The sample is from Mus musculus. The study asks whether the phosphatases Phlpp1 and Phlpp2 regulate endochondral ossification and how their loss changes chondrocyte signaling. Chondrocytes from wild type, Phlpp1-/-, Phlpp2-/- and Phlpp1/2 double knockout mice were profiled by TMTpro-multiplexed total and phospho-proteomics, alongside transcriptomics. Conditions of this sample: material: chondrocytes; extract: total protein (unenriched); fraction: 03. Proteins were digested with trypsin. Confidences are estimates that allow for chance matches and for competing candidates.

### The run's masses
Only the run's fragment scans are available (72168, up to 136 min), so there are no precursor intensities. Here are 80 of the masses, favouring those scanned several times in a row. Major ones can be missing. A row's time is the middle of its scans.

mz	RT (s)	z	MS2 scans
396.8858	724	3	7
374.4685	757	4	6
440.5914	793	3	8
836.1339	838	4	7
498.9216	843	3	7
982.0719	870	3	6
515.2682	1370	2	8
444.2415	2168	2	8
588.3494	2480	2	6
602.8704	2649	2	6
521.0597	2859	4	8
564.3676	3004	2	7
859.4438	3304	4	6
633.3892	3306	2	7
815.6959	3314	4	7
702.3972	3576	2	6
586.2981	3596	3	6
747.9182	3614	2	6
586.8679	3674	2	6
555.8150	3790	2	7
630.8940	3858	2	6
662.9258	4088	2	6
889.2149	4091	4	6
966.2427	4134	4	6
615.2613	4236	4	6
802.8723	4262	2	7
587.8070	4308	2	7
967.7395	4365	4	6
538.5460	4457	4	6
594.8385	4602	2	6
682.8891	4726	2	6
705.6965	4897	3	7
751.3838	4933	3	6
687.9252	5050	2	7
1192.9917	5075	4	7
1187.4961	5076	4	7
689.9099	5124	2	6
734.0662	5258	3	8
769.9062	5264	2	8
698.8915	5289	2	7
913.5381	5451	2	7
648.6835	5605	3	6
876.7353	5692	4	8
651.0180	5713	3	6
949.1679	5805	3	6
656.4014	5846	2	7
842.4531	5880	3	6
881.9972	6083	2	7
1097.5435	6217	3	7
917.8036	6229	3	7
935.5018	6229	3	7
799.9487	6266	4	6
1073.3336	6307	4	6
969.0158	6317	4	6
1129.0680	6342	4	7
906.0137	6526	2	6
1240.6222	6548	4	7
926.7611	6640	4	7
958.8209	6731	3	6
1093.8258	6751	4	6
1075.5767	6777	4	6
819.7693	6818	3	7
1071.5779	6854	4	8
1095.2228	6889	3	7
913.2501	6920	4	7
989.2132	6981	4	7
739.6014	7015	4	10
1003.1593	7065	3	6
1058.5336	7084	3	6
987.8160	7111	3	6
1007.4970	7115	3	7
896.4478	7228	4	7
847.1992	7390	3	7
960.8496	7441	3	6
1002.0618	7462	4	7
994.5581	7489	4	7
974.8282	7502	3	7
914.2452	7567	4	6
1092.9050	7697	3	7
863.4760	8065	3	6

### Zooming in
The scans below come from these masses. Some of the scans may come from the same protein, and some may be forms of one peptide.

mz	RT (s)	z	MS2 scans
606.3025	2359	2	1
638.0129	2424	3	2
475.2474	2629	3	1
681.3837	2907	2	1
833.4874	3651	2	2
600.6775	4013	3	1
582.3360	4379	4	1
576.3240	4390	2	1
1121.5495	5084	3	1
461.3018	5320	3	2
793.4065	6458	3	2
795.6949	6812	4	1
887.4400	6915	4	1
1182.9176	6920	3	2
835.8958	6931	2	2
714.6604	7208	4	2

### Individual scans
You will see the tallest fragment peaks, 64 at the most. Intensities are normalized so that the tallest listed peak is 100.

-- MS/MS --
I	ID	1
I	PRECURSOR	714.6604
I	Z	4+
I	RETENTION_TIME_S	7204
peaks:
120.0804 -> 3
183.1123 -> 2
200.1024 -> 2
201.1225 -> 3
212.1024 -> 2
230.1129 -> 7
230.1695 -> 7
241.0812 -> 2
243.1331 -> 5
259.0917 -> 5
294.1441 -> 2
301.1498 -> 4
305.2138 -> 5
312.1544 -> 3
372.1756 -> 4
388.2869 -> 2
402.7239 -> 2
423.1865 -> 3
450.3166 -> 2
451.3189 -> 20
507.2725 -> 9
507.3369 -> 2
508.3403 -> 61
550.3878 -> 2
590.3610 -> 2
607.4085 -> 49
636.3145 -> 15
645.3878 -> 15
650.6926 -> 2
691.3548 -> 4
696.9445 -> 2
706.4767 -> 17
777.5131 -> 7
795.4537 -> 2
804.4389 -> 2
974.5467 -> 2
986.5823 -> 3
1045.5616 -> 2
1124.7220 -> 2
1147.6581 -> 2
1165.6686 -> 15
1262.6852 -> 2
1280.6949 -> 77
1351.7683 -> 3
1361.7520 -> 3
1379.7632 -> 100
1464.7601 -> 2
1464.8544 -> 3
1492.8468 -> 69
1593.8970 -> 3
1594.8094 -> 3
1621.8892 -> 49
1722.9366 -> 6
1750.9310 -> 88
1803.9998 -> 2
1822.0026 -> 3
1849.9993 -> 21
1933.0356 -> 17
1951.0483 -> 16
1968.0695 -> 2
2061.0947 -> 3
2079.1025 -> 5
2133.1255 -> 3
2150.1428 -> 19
Annotation:
  451.3189 y1
  508.3403 y2
  607.4085 y3
  706.4767 y4
  777.5131 y5
  507.2725 b2
  636.3145 b3
  1165.6686 b5
  1280.6949 b6
  1379.7632 b7
  1492.8468 b8
  1621.8892 b9
  1750.9310 b10
  1849.9993 b11
  1951.0483 b12
  2079.1025 b13
  2150.1428 b14
  1147.6581 b5-H2O
  1262.6852 b6-H2O
  1361.7520 b7-H2O
  1933.0356 b12-H2O
  2061.0947 b13-H2O
  2133.1255 b14-NH3
  1351.7683 a7
  1464.8544 a8
  1593.8970 a9
  1722.9366 a10
  1822.0026 a11
  183.1123 VT-H2O internal
  200.1024 QA internal
  201.1225 VT internal
  212.1024 TQ-H2O internal
  230.1129 TQ internal
  241.0812 EE-H2O internal
  243.1331 IE internal
  259.0917 EE internal
  301.1498 TQA internal
  372.1756 IEE internal
  645.3878 PK[TMTpro]D internal
  986.5823 PK[TMTpro]DVIE internal
  305.2138 intact tag
Likeliest peptide: [TMTpro]-SDEPK[TMTpro]DVIEEVTQAVVGK[TMTpro] - 99%
Source protein: Golgb1 protein (Golgb1, B2RWW2)

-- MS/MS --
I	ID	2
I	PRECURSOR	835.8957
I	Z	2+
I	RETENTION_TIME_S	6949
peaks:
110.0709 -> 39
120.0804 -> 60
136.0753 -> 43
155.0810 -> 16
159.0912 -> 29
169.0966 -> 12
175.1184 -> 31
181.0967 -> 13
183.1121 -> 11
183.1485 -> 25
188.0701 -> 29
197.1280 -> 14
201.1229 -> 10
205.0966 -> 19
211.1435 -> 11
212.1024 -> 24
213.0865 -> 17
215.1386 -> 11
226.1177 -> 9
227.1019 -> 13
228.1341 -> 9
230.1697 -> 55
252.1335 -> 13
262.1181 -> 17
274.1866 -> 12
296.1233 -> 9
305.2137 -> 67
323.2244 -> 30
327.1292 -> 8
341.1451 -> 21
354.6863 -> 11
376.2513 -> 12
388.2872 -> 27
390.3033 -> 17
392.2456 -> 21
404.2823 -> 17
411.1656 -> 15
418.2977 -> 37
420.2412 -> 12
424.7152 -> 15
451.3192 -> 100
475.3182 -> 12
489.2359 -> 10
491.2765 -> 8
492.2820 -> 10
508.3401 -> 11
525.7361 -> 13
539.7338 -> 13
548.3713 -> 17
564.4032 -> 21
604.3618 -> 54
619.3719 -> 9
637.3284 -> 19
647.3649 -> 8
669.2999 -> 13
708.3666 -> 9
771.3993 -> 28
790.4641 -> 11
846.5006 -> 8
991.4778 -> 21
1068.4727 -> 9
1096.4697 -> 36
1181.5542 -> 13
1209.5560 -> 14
Annotation: nothing assigned
Likeliest peptide: unidentified

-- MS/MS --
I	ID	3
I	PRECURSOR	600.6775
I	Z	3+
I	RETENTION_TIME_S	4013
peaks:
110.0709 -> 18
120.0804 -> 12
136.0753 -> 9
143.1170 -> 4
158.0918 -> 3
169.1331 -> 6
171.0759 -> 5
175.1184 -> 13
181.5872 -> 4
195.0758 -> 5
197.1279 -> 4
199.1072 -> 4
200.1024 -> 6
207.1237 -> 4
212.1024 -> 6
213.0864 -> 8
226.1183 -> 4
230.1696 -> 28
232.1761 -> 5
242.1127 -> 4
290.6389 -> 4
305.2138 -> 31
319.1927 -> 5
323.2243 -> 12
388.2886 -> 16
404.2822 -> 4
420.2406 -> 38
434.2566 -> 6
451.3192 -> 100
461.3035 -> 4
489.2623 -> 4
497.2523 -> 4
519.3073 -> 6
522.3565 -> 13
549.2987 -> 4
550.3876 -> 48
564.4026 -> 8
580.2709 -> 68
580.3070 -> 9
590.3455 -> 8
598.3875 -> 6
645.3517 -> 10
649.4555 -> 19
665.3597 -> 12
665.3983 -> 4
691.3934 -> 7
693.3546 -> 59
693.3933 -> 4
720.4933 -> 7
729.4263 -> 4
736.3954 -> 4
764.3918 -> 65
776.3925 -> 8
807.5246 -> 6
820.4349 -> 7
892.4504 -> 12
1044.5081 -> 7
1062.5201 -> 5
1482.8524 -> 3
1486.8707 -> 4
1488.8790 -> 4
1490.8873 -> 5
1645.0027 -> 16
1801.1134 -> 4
Annotation:
  451.3192 y1
  550.3876 y2
  649.4555 y3
  720.4933 y4
  807.5246 y5
  420.2406 b1
  580.2709 b2
  693.3546 b3
  764.3918 b4
  892.4504 b5
  1062.5201 b7-H2O
  665.3597 a3
  736.3954 a4
  200.1024 AQ internal
  305.2138 intact tag
Likeliest peptide: [TMTpro]-N[Deamidated]C[Carbamidomethyl]IAQTSAVVK[TMTpro] - 99%
Source protein: Protein MIX23 (Mix23, Q8R3Q6)

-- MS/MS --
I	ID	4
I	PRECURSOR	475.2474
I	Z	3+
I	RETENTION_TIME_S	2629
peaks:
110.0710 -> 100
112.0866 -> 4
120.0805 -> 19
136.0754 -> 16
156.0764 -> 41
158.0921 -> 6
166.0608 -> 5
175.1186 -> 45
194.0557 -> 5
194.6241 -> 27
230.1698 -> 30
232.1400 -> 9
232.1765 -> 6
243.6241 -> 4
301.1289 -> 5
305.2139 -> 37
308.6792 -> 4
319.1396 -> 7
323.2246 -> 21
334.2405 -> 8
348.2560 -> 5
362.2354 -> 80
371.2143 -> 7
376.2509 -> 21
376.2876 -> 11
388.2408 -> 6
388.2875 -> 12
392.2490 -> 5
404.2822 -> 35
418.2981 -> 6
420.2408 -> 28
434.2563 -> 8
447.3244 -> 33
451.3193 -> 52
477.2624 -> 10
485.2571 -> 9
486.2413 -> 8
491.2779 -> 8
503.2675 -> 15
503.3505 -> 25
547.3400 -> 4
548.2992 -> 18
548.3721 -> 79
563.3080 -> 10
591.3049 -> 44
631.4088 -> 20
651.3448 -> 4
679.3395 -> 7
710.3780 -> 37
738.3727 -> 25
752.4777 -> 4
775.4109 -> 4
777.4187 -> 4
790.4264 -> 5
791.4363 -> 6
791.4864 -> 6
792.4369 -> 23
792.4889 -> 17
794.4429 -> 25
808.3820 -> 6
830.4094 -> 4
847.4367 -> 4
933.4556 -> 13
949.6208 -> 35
Annotation:
  175.1186 y1
  388.2408 y3
  194.6241 y3++
  503.2675 y4
  308.6792 y5++
  933.4556 y8
  376.2509 b1
  491.2779 b2
  548.2992 b3
  679.3395 b4
  808.3820 b5
  158.0921 y1-NH3
  371.2143 y3-NH3
  485.2571 y4-H2O
  486.2413 y4-NH3
  243.6241 y4-NH3++
  348.2560 a1
  651.3448 a4
  112.0866 imm. R-NH3
  305.2139 intact tag
Likeliest peptide: [TMTpro]-AN[Deamidated]GMELDGRR - 99%
Source protein: Transformer-2 protein homolog beta (Tra2b, P62996) (or a close relative)

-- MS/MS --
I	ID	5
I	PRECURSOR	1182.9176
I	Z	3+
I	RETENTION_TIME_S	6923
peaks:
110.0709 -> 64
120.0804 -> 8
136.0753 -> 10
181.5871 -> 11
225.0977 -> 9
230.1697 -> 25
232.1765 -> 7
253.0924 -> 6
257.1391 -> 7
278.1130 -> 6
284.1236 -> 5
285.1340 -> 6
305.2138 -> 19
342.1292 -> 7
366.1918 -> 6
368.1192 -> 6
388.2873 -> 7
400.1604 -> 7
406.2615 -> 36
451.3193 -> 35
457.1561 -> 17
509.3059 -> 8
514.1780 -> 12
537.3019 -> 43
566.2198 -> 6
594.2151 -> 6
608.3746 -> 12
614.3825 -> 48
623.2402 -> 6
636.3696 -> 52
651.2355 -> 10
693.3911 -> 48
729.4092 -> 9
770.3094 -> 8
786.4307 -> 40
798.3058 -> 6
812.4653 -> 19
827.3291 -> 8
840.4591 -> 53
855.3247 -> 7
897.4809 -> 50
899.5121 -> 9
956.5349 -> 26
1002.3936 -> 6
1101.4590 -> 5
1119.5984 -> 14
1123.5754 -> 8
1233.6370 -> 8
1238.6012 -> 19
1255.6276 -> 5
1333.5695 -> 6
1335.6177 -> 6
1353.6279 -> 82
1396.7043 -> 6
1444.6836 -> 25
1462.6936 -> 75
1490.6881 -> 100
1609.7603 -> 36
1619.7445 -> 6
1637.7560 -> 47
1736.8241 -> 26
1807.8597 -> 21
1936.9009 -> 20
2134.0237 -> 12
Annotation:
  451.3193 y1
  614.3825 y2
  729.4092 y3
  786.4307 y4
  899.5121 y5
  956.5349 y6
  1119.5984 y7
  1233.6370 y8
  1396.7043 y9
  406.2615 b1
  537.3019 b2
  636.3696 b3
  693.3911 b4
  840.4591 b5
  897.4809 b6
  1123.5754 b8
  1238.6012 b9
  1353.6279 b10
  1490.6881 b11
  1637.7560 b12
  1736.8241 b13
  1807.8597 b14
  1936.9009 b15
  1335.6177 b10-H2O
  1619.7445 b12-H2O
  509.3059 a2
  608.3746 a3
  812.4653 a5
  1462.6936 a11
  1609.7603 a12
  225.0977 DH-CO internal
  253.0924 DH internal
  257.1391 HF-CO internal
  278.1130 YN internal
  284.1236 GPE internal
  285.1340 HF internal
  342.1292 PED internal
  368.1192 DDH internal
  400.1604 DHF internal
  457.1561 PEDD internal
  594.2151 PEDDH internal
  110.0709 imm. H
  120.0804 imm. F
  136.0753 imm. Y
  305.2138 intact tag
Likeliest peptide: [TMTpro]-TMVGFGPEDDHFVAELTYNYGIGDYK[TMTpro] - 99%
Source protein: Glyoxalase domain-containing protein 4 (Glod4, Q9CPV4)

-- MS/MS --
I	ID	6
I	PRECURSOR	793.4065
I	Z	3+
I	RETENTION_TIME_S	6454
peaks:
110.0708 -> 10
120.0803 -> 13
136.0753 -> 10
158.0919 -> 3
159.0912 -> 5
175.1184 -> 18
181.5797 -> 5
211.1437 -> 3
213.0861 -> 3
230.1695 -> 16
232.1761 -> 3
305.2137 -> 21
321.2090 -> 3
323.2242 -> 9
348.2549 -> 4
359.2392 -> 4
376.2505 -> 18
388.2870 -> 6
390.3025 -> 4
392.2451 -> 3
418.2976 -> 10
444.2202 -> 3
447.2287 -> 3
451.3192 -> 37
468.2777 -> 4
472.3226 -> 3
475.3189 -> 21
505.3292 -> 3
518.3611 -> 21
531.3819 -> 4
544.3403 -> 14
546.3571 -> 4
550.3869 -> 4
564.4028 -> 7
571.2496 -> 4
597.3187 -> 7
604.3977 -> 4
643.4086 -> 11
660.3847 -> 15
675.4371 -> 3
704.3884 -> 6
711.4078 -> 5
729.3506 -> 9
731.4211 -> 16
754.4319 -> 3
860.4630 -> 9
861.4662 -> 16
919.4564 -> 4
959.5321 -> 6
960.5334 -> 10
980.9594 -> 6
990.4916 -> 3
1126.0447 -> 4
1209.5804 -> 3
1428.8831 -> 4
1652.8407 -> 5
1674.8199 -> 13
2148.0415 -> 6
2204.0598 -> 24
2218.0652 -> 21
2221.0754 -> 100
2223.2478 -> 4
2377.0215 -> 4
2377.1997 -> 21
Annotation:
  175.1184 y1
  447.2287 y4
  919.4564 y9
  990.4916 y10
  1652.8407 y16
  980.9594 y19++
  418.2976 b1
  475.3189 b2
  158.0919 y1-NH3
  390.3025 a1
  120.0803 imm. F
  305.2137 intact tag
Likeliest peptide: [TMTpro]-LGNDFMGITLASSQAVSNAR + a sodium ion in place of a proton (+21.982 Da) (site open) - 40%
Source protein: Glyoxalase domain-containing protein 4 (Glod4, Q9CPV4), if the peptide is right

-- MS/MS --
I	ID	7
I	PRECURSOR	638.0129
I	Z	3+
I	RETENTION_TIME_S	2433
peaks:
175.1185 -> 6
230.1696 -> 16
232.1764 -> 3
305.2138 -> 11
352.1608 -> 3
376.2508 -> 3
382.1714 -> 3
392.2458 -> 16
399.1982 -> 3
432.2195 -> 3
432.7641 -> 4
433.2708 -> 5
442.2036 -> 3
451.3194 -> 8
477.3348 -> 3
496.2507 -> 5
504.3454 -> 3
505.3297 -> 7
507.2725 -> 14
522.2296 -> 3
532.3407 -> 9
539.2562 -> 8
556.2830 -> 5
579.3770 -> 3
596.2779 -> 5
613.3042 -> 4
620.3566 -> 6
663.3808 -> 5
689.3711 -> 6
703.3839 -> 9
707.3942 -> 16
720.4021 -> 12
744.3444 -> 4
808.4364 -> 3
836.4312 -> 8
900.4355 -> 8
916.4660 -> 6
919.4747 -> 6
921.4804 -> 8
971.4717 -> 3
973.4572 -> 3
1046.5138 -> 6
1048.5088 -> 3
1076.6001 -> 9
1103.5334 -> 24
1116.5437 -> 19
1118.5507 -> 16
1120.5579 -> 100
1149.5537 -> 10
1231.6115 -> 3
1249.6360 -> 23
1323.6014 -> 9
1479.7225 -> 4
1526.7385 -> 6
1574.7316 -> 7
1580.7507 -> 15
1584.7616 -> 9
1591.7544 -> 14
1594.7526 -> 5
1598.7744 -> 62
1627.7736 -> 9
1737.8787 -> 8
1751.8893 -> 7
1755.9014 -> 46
Annotation:
  451.3194 y1
  579.3770 y2
  432.7641 y4++
  1076.6001 y6
  703.3839 y9++
  392.2458 b1
  507.2725 b2
  620.3566 b3
  707.3942 b4
  836.4312 b5
  1048.5088 b7
  689.3711 b4-H2O
  808.4364 a5
  305.2138 intact tag
Likeliest peptide: [TMTpro]-SDISEPDREQK[TMTpro] - 99%
Source protein: THO complex subunit 2 (Thoc2, B1AZI6)

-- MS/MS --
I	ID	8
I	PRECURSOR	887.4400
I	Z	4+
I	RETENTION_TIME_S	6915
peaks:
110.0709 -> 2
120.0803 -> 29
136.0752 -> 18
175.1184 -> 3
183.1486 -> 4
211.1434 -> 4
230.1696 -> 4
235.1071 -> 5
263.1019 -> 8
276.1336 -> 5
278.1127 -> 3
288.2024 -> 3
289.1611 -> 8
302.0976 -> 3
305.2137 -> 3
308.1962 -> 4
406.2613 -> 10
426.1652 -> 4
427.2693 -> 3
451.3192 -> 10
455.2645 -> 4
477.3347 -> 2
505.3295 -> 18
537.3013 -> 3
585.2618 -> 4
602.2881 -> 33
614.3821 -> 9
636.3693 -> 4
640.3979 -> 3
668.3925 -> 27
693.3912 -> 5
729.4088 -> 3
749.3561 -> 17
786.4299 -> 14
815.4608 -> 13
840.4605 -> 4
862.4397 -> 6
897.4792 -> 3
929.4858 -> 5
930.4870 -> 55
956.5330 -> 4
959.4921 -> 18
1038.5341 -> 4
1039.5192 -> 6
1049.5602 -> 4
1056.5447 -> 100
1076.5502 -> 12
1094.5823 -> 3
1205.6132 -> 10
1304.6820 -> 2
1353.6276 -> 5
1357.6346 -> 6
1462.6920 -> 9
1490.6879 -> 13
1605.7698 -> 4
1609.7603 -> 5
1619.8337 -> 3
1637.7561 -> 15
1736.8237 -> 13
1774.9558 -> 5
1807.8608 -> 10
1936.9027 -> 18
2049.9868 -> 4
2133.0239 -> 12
Same neutral mass as scan 5, at another charge and at about the same time. Shared peaks include scan 5's b13, b14, b15, y1, y2, y3, y4 and y6.
Annotation:
  451.3192 y1
  614.3821 y2
  729.4088 y3
  786.4299 y4
  956.5330 y6
  406.2613 b1
  537.3013 b2
  636.3693 b3
  693.3912 b4
  840.4605 b5
  897.4792 b6
  1353.6276 b10
  1490.6879 b11
  1637.7561 b12
  1736.8237 b13
  1807.8608 b14
  1936.9027 b15
  2049.9868 b16
  2133.0239 b17-H2O
  1462.6920 a11
  1609.7603 a12
  110.0709 imm. H
  120.0803 imm. F
  136.0752 imm. Y
  305.2137 intact tag
Likeliest peptide: [TMTpro]-TMVGFGPEDDHFVAELTYNYGIGDYK[TMTpro] - 99%
Source protein: Glyoxalase domain-containing protein 4 (Glod4, Q9CPV4)
Likely co-fragmented peptide: [TMTpro]-TVYFDFQVGEDPPLFPSENR/3 at m/z 887.78, with y1 175.1184, y2 289.1611, b2 505.3295, y5 602.2881, b3 668.3925, y6 749.3561, b4 815.4608, y7 862.4397, b5 930.4870, y8 959.4921, y9 1056.5447, b7 1205.6132, b8 1304.6820, y12 1357.6346, b11 1605.7698

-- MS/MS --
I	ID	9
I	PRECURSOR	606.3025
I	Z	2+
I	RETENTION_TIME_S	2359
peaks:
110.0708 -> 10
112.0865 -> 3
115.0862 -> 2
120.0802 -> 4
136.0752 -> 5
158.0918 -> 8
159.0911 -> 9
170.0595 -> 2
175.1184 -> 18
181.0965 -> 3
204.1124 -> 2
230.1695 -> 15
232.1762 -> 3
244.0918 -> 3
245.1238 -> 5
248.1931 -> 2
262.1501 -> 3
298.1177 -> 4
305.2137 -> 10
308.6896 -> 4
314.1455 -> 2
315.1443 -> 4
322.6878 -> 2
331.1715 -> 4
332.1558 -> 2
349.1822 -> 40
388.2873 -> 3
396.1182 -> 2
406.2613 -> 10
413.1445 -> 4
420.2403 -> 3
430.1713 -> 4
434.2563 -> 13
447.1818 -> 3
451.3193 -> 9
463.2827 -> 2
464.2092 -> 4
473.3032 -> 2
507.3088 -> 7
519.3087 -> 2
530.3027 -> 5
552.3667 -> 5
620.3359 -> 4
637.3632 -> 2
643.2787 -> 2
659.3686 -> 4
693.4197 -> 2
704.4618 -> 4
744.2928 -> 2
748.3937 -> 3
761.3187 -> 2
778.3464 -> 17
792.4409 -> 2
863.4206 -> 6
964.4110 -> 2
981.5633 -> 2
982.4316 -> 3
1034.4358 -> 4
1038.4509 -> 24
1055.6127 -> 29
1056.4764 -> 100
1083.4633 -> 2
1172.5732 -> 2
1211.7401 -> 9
Annotation:
  175.1184 y1
  262.1501 y2
  349.1822 y3
  464.2092 y4
  778.3464 y6
  434.2563 b1
  620.3359 b2
  748.3937 b3
  863.4206 b4
  158.0918 y1-NH3
  245.1238 y2-NH3
  331.1715 y3-H2O
  332.1558 y3-NH3
  447.1818 y4-NH3
  761.3187 y6-NH3
  406.2613 a1
  430.1713 WQD internal
  112.0865 imm. R-NH3
  159.0911 imm. W
  305.2137 intact tag
Likeliest peptide: [TMTpro]-EWQDSSR - 99%
Source protein: Golgb1 protein (Golgb1, B2RWW2)

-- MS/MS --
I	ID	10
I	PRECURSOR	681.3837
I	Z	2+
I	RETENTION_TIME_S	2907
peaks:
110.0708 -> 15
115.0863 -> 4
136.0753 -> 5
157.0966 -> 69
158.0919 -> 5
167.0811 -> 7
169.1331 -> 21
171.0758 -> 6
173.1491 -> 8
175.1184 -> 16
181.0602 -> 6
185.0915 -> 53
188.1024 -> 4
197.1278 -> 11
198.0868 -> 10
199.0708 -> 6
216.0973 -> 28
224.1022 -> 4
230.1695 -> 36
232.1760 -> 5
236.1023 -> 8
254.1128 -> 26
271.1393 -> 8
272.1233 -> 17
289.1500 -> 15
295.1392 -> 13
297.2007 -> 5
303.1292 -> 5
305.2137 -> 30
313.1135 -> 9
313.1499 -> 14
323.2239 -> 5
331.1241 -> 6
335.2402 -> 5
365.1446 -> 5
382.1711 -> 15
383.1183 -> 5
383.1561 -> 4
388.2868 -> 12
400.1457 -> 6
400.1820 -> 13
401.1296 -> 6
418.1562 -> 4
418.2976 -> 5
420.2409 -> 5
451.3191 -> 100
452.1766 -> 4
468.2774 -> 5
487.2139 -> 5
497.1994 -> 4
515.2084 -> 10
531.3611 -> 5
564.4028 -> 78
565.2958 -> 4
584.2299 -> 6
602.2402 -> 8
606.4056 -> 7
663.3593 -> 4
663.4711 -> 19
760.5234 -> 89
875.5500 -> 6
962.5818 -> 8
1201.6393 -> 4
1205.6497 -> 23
Annotation:
  451.3191 y1
  564.4028 y2
  663.4711 y3
  760.5234 y4
  875.5500 y5
  962.5818 y6
  185.0915 b2
  272.1233 b3
  400.1820 b4
  487.2139 b5
  602.2402 b6
  167.0811 b2-H2O
  254.1128 b3-H2O
  382.1711 b4-H2O
  383.1561 b4-NH3
  584.2299 b6-H2O
  157.0966 a2
  169.1331 PV-CO internal
  188.1024 SQ-CO internal
  197.1278 PV internal
  198.0868 SQ-H2O internal
  216.0973 SQ internal
  295.1392 PSQ-H2O internal
  303.1292 SQS internal
  313.1135 QSD-H2O internal
  313.1499 PSQ internal
  331.1241 QSD internal
  418.1562 SQSD internal
  515.2084 PSQSD internal
  305.2137 intact tag
Likeliest peptide: SPSQSDPVLK[TMTpro] - 99%
Source protein: Glyoxalase domain-containing protein 4 (Glod4, Q9CPV4)

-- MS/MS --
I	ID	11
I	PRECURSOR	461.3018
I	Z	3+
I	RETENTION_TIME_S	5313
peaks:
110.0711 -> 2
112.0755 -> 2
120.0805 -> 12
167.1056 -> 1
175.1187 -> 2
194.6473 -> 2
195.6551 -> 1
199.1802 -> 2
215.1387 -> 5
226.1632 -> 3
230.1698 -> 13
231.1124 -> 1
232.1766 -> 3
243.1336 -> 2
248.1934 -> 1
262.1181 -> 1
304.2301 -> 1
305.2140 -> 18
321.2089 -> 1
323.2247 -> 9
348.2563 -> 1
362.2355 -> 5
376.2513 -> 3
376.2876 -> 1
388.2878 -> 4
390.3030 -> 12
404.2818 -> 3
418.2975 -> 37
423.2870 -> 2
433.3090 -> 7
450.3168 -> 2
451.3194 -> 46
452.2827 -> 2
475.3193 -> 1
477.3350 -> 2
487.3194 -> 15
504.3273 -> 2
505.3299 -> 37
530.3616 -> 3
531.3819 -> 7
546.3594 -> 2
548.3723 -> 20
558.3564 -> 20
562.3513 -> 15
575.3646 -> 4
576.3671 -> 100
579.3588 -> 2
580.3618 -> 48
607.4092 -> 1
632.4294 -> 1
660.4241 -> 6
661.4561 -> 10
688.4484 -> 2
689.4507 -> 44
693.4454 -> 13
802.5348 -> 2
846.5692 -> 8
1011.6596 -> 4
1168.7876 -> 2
Annotation:
  451.3194 y1
  226.1632 y1++
  580.3618 y2
  693.4454 y3
  418.2975 b1
  505.3299 b2
  576.3671 b3
  689.4507 b4
  802.5348 b5
  433.3090 y1-H2O
  562.3513 y2-H2O
  487.3194 b2-H2O
  558.3564 b3-H2O
  390.3030 a1
  477.3350 a2
  548.3723 a3
  661.4561 a4
  215.1387 LE-CO internal
  243.1336 LE internal
  305.2140 intact tag
Likeliest peptide: [TMTpro]-LSAILEK[TMTpro] - 70% or [TMTpro]-ISAIIEK[TMTpro] - 30%
I/L variants: identical fragment masses.
Source protein: Golgb1 protein (Golgb1, B2RWW2)

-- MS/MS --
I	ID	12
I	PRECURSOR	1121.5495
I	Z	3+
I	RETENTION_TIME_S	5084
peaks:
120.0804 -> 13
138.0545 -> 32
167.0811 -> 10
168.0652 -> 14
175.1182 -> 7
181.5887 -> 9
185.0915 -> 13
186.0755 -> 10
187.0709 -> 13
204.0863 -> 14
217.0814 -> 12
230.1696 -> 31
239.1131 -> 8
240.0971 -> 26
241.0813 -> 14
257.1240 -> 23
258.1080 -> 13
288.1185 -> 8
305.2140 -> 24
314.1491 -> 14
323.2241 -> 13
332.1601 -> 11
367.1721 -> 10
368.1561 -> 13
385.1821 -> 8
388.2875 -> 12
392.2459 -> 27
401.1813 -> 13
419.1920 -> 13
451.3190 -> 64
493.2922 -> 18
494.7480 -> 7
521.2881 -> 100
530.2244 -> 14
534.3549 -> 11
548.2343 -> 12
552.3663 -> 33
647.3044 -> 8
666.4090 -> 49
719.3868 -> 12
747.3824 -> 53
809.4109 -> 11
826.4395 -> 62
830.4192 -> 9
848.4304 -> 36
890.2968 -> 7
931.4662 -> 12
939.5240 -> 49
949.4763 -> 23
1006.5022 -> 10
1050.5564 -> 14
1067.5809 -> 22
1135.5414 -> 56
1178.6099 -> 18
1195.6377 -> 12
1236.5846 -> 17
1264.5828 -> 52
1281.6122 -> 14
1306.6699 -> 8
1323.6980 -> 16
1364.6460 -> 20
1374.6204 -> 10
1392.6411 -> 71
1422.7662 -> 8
Annotation:
  451.3190 y1
  552.3663 y2
  666.4090 y3
  826.4395 y4
  939.5240 y5
  1067.5809 y6
  1195.6377 y7
  1323.6980 y8
  1422.7662 y9
  392.2459 b1
  521.2881 b2
  747.3824 b4
  848.4304 b5
  949.4763 b6
  1006.5022 b7
  1135.5414 b8
  1264.5828 b9
  1392.6411 b10
  534.3549 y2-H2O
  809.4109 y4-NH3
  1050.5564 y6-NH3
  1178.6099 y7-NH3
  1306.6699 y8-NH3
  830.4192 b5-H2O
  931.4662 b6-H2O
  1374.6204 b10-H2O
  493.2922 a2
  719.3868 a4
  1236.5846 a9
  1364.6460 a10
  167.0811 PS-H2O internal
  185.0915 PS internal
  187.0709 GE internal
  217.0814 SE internal
  240.0971 EQ-H2O internal
  257.1240 QQ internal
  258.1080 EQ internal
  288.1185 TGE internal
  314.1491 PSF-H2O internal
  332.1601 PSF internal
  385.1821 QQQ internal
  419.1920 PSFS internal
  548.2343 PSFSE internal
  647.3044 PSFSEV internal
  120.0804 imm. F
  305.2140 intact tag
Likeliest peptide: [TMTpro]-SEPETTGEEQPSFSEVQQQLC[Carbamidomethyl]NTK[TMTpro] picked at isotope +1 - 99%
Source protein: Golgb1 protein (Golgb1, B2RWW2)

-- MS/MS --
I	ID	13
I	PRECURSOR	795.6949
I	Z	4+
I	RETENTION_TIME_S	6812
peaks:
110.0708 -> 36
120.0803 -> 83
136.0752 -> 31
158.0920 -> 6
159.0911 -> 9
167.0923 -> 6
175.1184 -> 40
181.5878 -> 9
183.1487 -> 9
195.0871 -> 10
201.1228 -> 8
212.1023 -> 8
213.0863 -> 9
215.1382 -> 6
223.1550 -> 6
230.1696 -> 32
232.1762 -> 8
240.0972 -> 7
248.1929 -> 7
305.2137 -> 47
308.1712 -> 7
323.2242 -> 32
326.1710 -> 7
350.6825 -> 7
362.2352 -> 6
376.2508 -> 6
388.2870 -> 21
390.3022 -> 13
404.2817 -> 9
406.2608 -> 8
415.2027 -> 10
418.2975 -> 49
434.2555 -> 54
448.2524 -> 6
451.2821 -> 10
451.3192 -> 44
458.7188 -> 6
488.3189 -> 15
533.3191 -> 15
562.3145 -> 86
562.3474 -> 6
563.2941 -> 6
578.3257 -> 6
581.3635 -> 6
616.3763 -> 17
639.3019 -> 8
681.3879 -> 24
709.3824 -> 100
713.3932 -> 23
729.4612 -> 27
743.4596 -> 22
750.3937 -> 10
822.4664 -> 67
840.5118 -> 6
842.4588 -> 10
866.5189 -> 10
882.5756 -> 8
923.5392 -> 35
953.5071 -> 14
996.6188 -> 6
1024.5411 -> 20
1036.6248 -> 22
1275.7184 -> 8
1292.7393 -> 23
Annotation:
  175.1184 y1
  488.3189 y4
  616.3763 y5
  729.4612 y6
  866.5189 y7
  923.5392 y8
  1036.6248 y9
  1292.7393 y11
  434.2555 b1
  562.3145 b2
  709.3824 b3
  822.4664 b4
  953.5071 b5
  1024.5411 b6
  158.0920 y1-NH3
  1275.7184 y11-NH3
  406.2608 a1
  167.0923 GH-CO internal
  195.0871 GH internal
  201.1228 IS internal
  308.1712 LGH internal
  750.3937 SDK[TMTpro]D internal
  110.0708 imm. H
  120.0803 imm. F
  305.2137 intact tag
Likeliest peptide: [TMTpro]-EQFLMAISDK[TMTpro]DQQLGHLQSLLR picked at isotope +1 - 99%
Source protein: Golgb1 protein (Golgb1, B2RWW2)

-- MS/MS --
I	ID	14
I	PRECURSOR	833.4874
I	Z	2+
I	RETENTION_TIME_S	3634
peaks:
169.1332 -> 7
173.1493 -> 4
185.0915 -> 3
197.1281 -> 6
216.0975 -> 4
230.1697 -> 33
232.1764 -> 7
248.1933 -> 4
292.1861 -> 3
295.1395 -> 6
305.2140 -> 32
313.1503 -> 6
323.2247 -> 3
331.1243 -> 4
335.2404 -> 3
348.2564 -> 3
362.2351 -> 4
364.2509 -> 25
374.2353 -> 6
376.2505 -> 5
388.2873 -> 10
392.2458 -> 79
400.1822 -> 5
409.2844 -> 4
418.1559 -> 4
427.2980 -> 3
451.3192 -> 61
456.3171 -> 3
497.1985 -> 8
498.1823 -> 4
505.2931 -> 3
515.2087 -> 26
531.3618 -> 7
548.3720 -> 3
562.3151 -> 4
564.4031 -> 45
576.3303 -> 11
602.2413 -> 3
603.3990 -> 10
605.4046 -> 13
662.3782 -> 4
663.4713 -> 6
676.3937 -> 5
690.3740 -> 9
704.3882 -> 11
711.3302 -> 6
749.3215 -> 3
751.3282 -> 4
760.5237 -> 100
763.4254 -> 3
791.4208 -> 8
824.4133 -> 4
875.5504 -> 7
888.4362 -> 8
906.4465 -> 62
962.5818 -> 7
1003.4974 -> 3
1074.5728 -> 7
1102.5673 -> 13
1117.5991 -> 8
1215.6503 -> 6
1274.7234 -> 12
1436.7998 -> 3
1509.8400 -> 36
Relative to scan 10, this peptide measures about 304.21 Da heavier. The peaks in common include scan 10's y1, y2, y3, y4, y5 and y6. Shifted by that mass: scan 10's b3 to 576.3303, b4 to 704.3882, b5 to 791.4208, b6 to 906.4465.
Annotation:
  451.3192 y1
  564.4031 y2
  663.4713 y3
  760.5237 y4
  875.5504 y5
  962.5818 y6
  1274.7234 y9
  392.2458 b1
  576.3303 b3
  704.3882 b4
  791.4208 b5
  906.4465 b6
  1003.4974 b7
  1102.5673 b8
  1215.6503 b9
  888.4362 b6-H2O
  364.2509 a1
  676.3937 a4
  763.4254 a5
  1074.5728 a8
  169.1332 PV-CO internal
  185.0915 PS internal
  197.1281 PV internal
  216.0975 SQ internal
  295.1395 PSQ-H2O internal
  313.1503 PSQ internal
  331.1243 QSD internal
  400.1822 PSQS internal
  418.1559 SQSD internal
  515.2087 PSQSD internal
  305.2140 intact tag
Likeliest peptide: [TMTpro]-SPSQSDPVLK[TMTpro] - 99%
Source protein: Glyoxalase domain-containing protein 4 (Glod4, Q9CPV4)

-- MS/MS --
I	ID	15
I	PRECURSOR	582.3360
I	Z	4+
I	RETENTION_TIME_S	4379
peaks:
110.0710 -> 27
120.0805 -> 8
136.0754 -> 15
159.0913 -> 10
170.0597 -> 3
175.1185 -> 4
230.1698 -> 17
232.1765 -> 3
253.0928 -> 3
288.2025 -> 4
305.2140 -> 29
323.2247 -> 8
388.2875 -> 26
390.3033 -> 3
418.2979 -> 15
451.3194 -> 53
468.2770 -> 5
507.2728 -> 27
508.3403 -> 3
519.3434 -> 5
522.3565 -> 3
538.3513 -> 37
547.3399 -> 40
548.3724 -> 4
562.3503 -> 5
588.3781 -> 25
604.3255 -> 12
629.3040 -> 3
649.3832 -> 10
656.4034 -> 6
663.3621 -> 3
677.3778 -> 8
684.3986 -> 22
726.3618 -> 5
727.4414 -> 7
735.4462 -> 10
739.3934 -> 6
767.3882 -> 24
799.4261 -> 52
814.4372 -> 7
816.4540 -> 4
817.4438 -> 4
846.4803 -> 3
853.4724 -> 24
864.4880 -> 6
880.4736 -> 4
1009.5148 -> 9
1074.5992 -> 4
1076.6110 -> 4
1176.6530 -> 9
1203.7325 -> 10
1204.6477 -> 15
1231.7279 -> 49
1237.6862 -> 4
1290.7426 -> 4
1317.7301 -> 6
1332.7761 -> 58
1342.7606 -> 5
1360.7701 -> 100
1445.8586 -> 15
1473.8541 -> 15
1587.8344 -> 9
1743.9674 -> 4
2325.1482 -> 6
Annotation:
  451.3194 y1
  538.3513 y2
  853.4724 y4
  418.2979 b1
  547.3399 b2
  684.3986 b3
  799.4261 b4
  1231.7279 b5
  1360.7701 b6
  1473.8541 b7
  649.3832 y3-H2O
  1342.7606 b6-H2O
  390.3033 a1
  519.3434 a2
  656.4034 a3
  1203.7325 a5
  1332.7761 a6
  1445.8586 a7
  253.0928 HD internal
  562.3503 K[TMTpro]E internal
  677.3778 DK[TMTpro]E internal
  814.4372 EHDK[TMTpro] internal
  110.0710 imm. H
  159.0913 imm. W
  305.2140 intact tag
Likeliest peptide: [TMTpro]-LEHDK[TMTpro]EIWESK[TMTpro] - 99%
Source protein: Golgb1 protein (Golgb1, B2RWW2)

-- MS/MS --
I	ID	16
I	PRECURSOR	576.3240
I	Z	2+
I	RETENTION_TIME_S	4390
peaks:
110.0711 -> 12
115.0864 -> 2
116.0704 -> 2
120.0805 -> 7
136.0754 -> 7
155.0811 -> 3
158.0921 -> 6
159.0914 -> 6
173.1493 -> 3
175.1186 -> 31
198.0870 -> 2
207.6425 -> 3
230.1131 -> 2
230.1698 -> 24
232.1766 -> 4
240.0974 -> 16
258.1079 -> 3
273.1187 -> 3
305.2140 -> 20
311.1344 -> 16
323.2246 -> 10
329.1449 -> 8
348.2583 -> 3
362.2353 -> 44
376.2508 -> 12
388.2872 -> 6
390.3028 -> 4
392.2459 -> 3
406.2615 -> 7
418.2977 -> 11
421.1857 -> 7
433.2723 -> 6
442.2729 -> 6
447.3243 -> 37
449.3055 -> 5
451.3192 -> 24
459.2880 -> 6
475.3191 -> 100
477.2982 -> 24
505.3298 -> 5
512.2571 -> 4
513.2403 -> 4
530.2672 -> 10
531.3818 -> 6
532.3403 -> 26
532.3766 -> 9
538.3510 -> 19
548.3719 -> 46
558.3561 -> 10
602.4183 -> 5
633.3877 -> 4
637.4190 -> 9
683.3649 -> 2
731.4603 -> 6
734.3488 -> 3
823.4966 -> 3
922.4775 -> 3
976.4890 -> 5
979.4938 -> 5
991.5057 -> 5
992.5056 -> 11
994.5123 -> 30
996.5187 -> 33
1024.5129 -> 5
Annotation:
  175.1186 y1
  421.1857 y3
  311.1344 y5++
  734.3488 y6
  418.2977 b1
  531.3818 b2
  602.4183 b3
  731.4603 b4
  158.0921 y1-NH3
  273.1187 y2-NH3
  390.3028 a1
  305.2140 intact tag
Likeliest peptide: [TMTpro]-LIAEMDR - 90%
Source protein: Golgb1 protein (Golgb1, B2RWW2)

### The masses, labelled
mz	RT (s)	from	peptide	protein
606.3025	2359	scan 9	[TMTpro]-EWQDSSR	Golgb1
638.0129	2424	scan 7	[TMTpro]-SDISEPDREQK[TMTpro]	Thoc2
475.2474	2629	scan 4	[TMTpro]-AN[Deamidated]GMELDGRR	Tra2b (or a close relative)
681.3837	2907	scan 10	SPSQSDPVLK[TMTpro]	Glod4
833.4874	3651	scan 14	[TMTpro]-SPSQSDPVLK[TMTpro]	Glod4
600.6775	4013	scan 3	[TMTpro]-N[Deamidated]C[Carbamidomethyl]IAQTSAVVK[TMTpro]	Mix23
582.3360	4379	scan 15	[TMTpro]-LEHDK[TMTpro]EIWESK[TMTpro]	Golgb1
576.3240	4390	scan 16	[TMTpro]-LIAEMDR	Golgb1
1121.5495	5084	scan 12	[TMTpro]-SEPETTGEEQPSFSEVQQQLC[Carbamidomethyl]NTK[TMTpro] picked at isotope +1	Golgb1
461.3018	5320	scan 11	[TMTpro]-LSAILEK[TMTpro] (I or L uncertain)	Golgb1
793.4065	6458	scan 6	[TMTpro]-LGNDFMGITLASSQAVSNAR with a sodium ion in place of a proton (+21.982 Da); the site is not settled (only a guess)	Glod4, if the peptide is right
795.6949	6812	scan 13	[TMTpro]-EQFLMAISDK[TMTpro]DQQLGHLQSLLR picked at isotope +1	Golgb1
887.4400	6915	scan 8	[TMTpro]-TMVGFGPEDDHFVAELTYNYGIGDYK[TMTpro]	Glod4
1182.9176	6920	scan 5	[TMTpro]-TMVGFGPEDDHFVAELTYNYGIGDYK[TMTpro]	Glod4
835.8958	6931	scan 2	not assigned	-
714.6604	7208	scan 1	[TMTpro]-SDEPK[TMTpro]DVIEEVTQAVVGK[TMTpro]	Golgb1

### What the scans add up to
- Scans 1, 9, 11, 12, 13, 15 and 16: 7 peptides of Golgb1 protein (Golgb1, B2RWW2). These scans cover residues 1540-1546, 1767-1784, 2245-2255, 2476-2482, 2754-2760, 2948-2969 and 3103-3126 of its 3238 residues.
- Scans 5, 8, 10 and 14: 2 peptides of Glyoxalase domain-containing protein 4 (Glod4, Q9CPV4). These scans cover residues 56-81 and 131-140 of its 298 residues. Scan 6 may belong here too.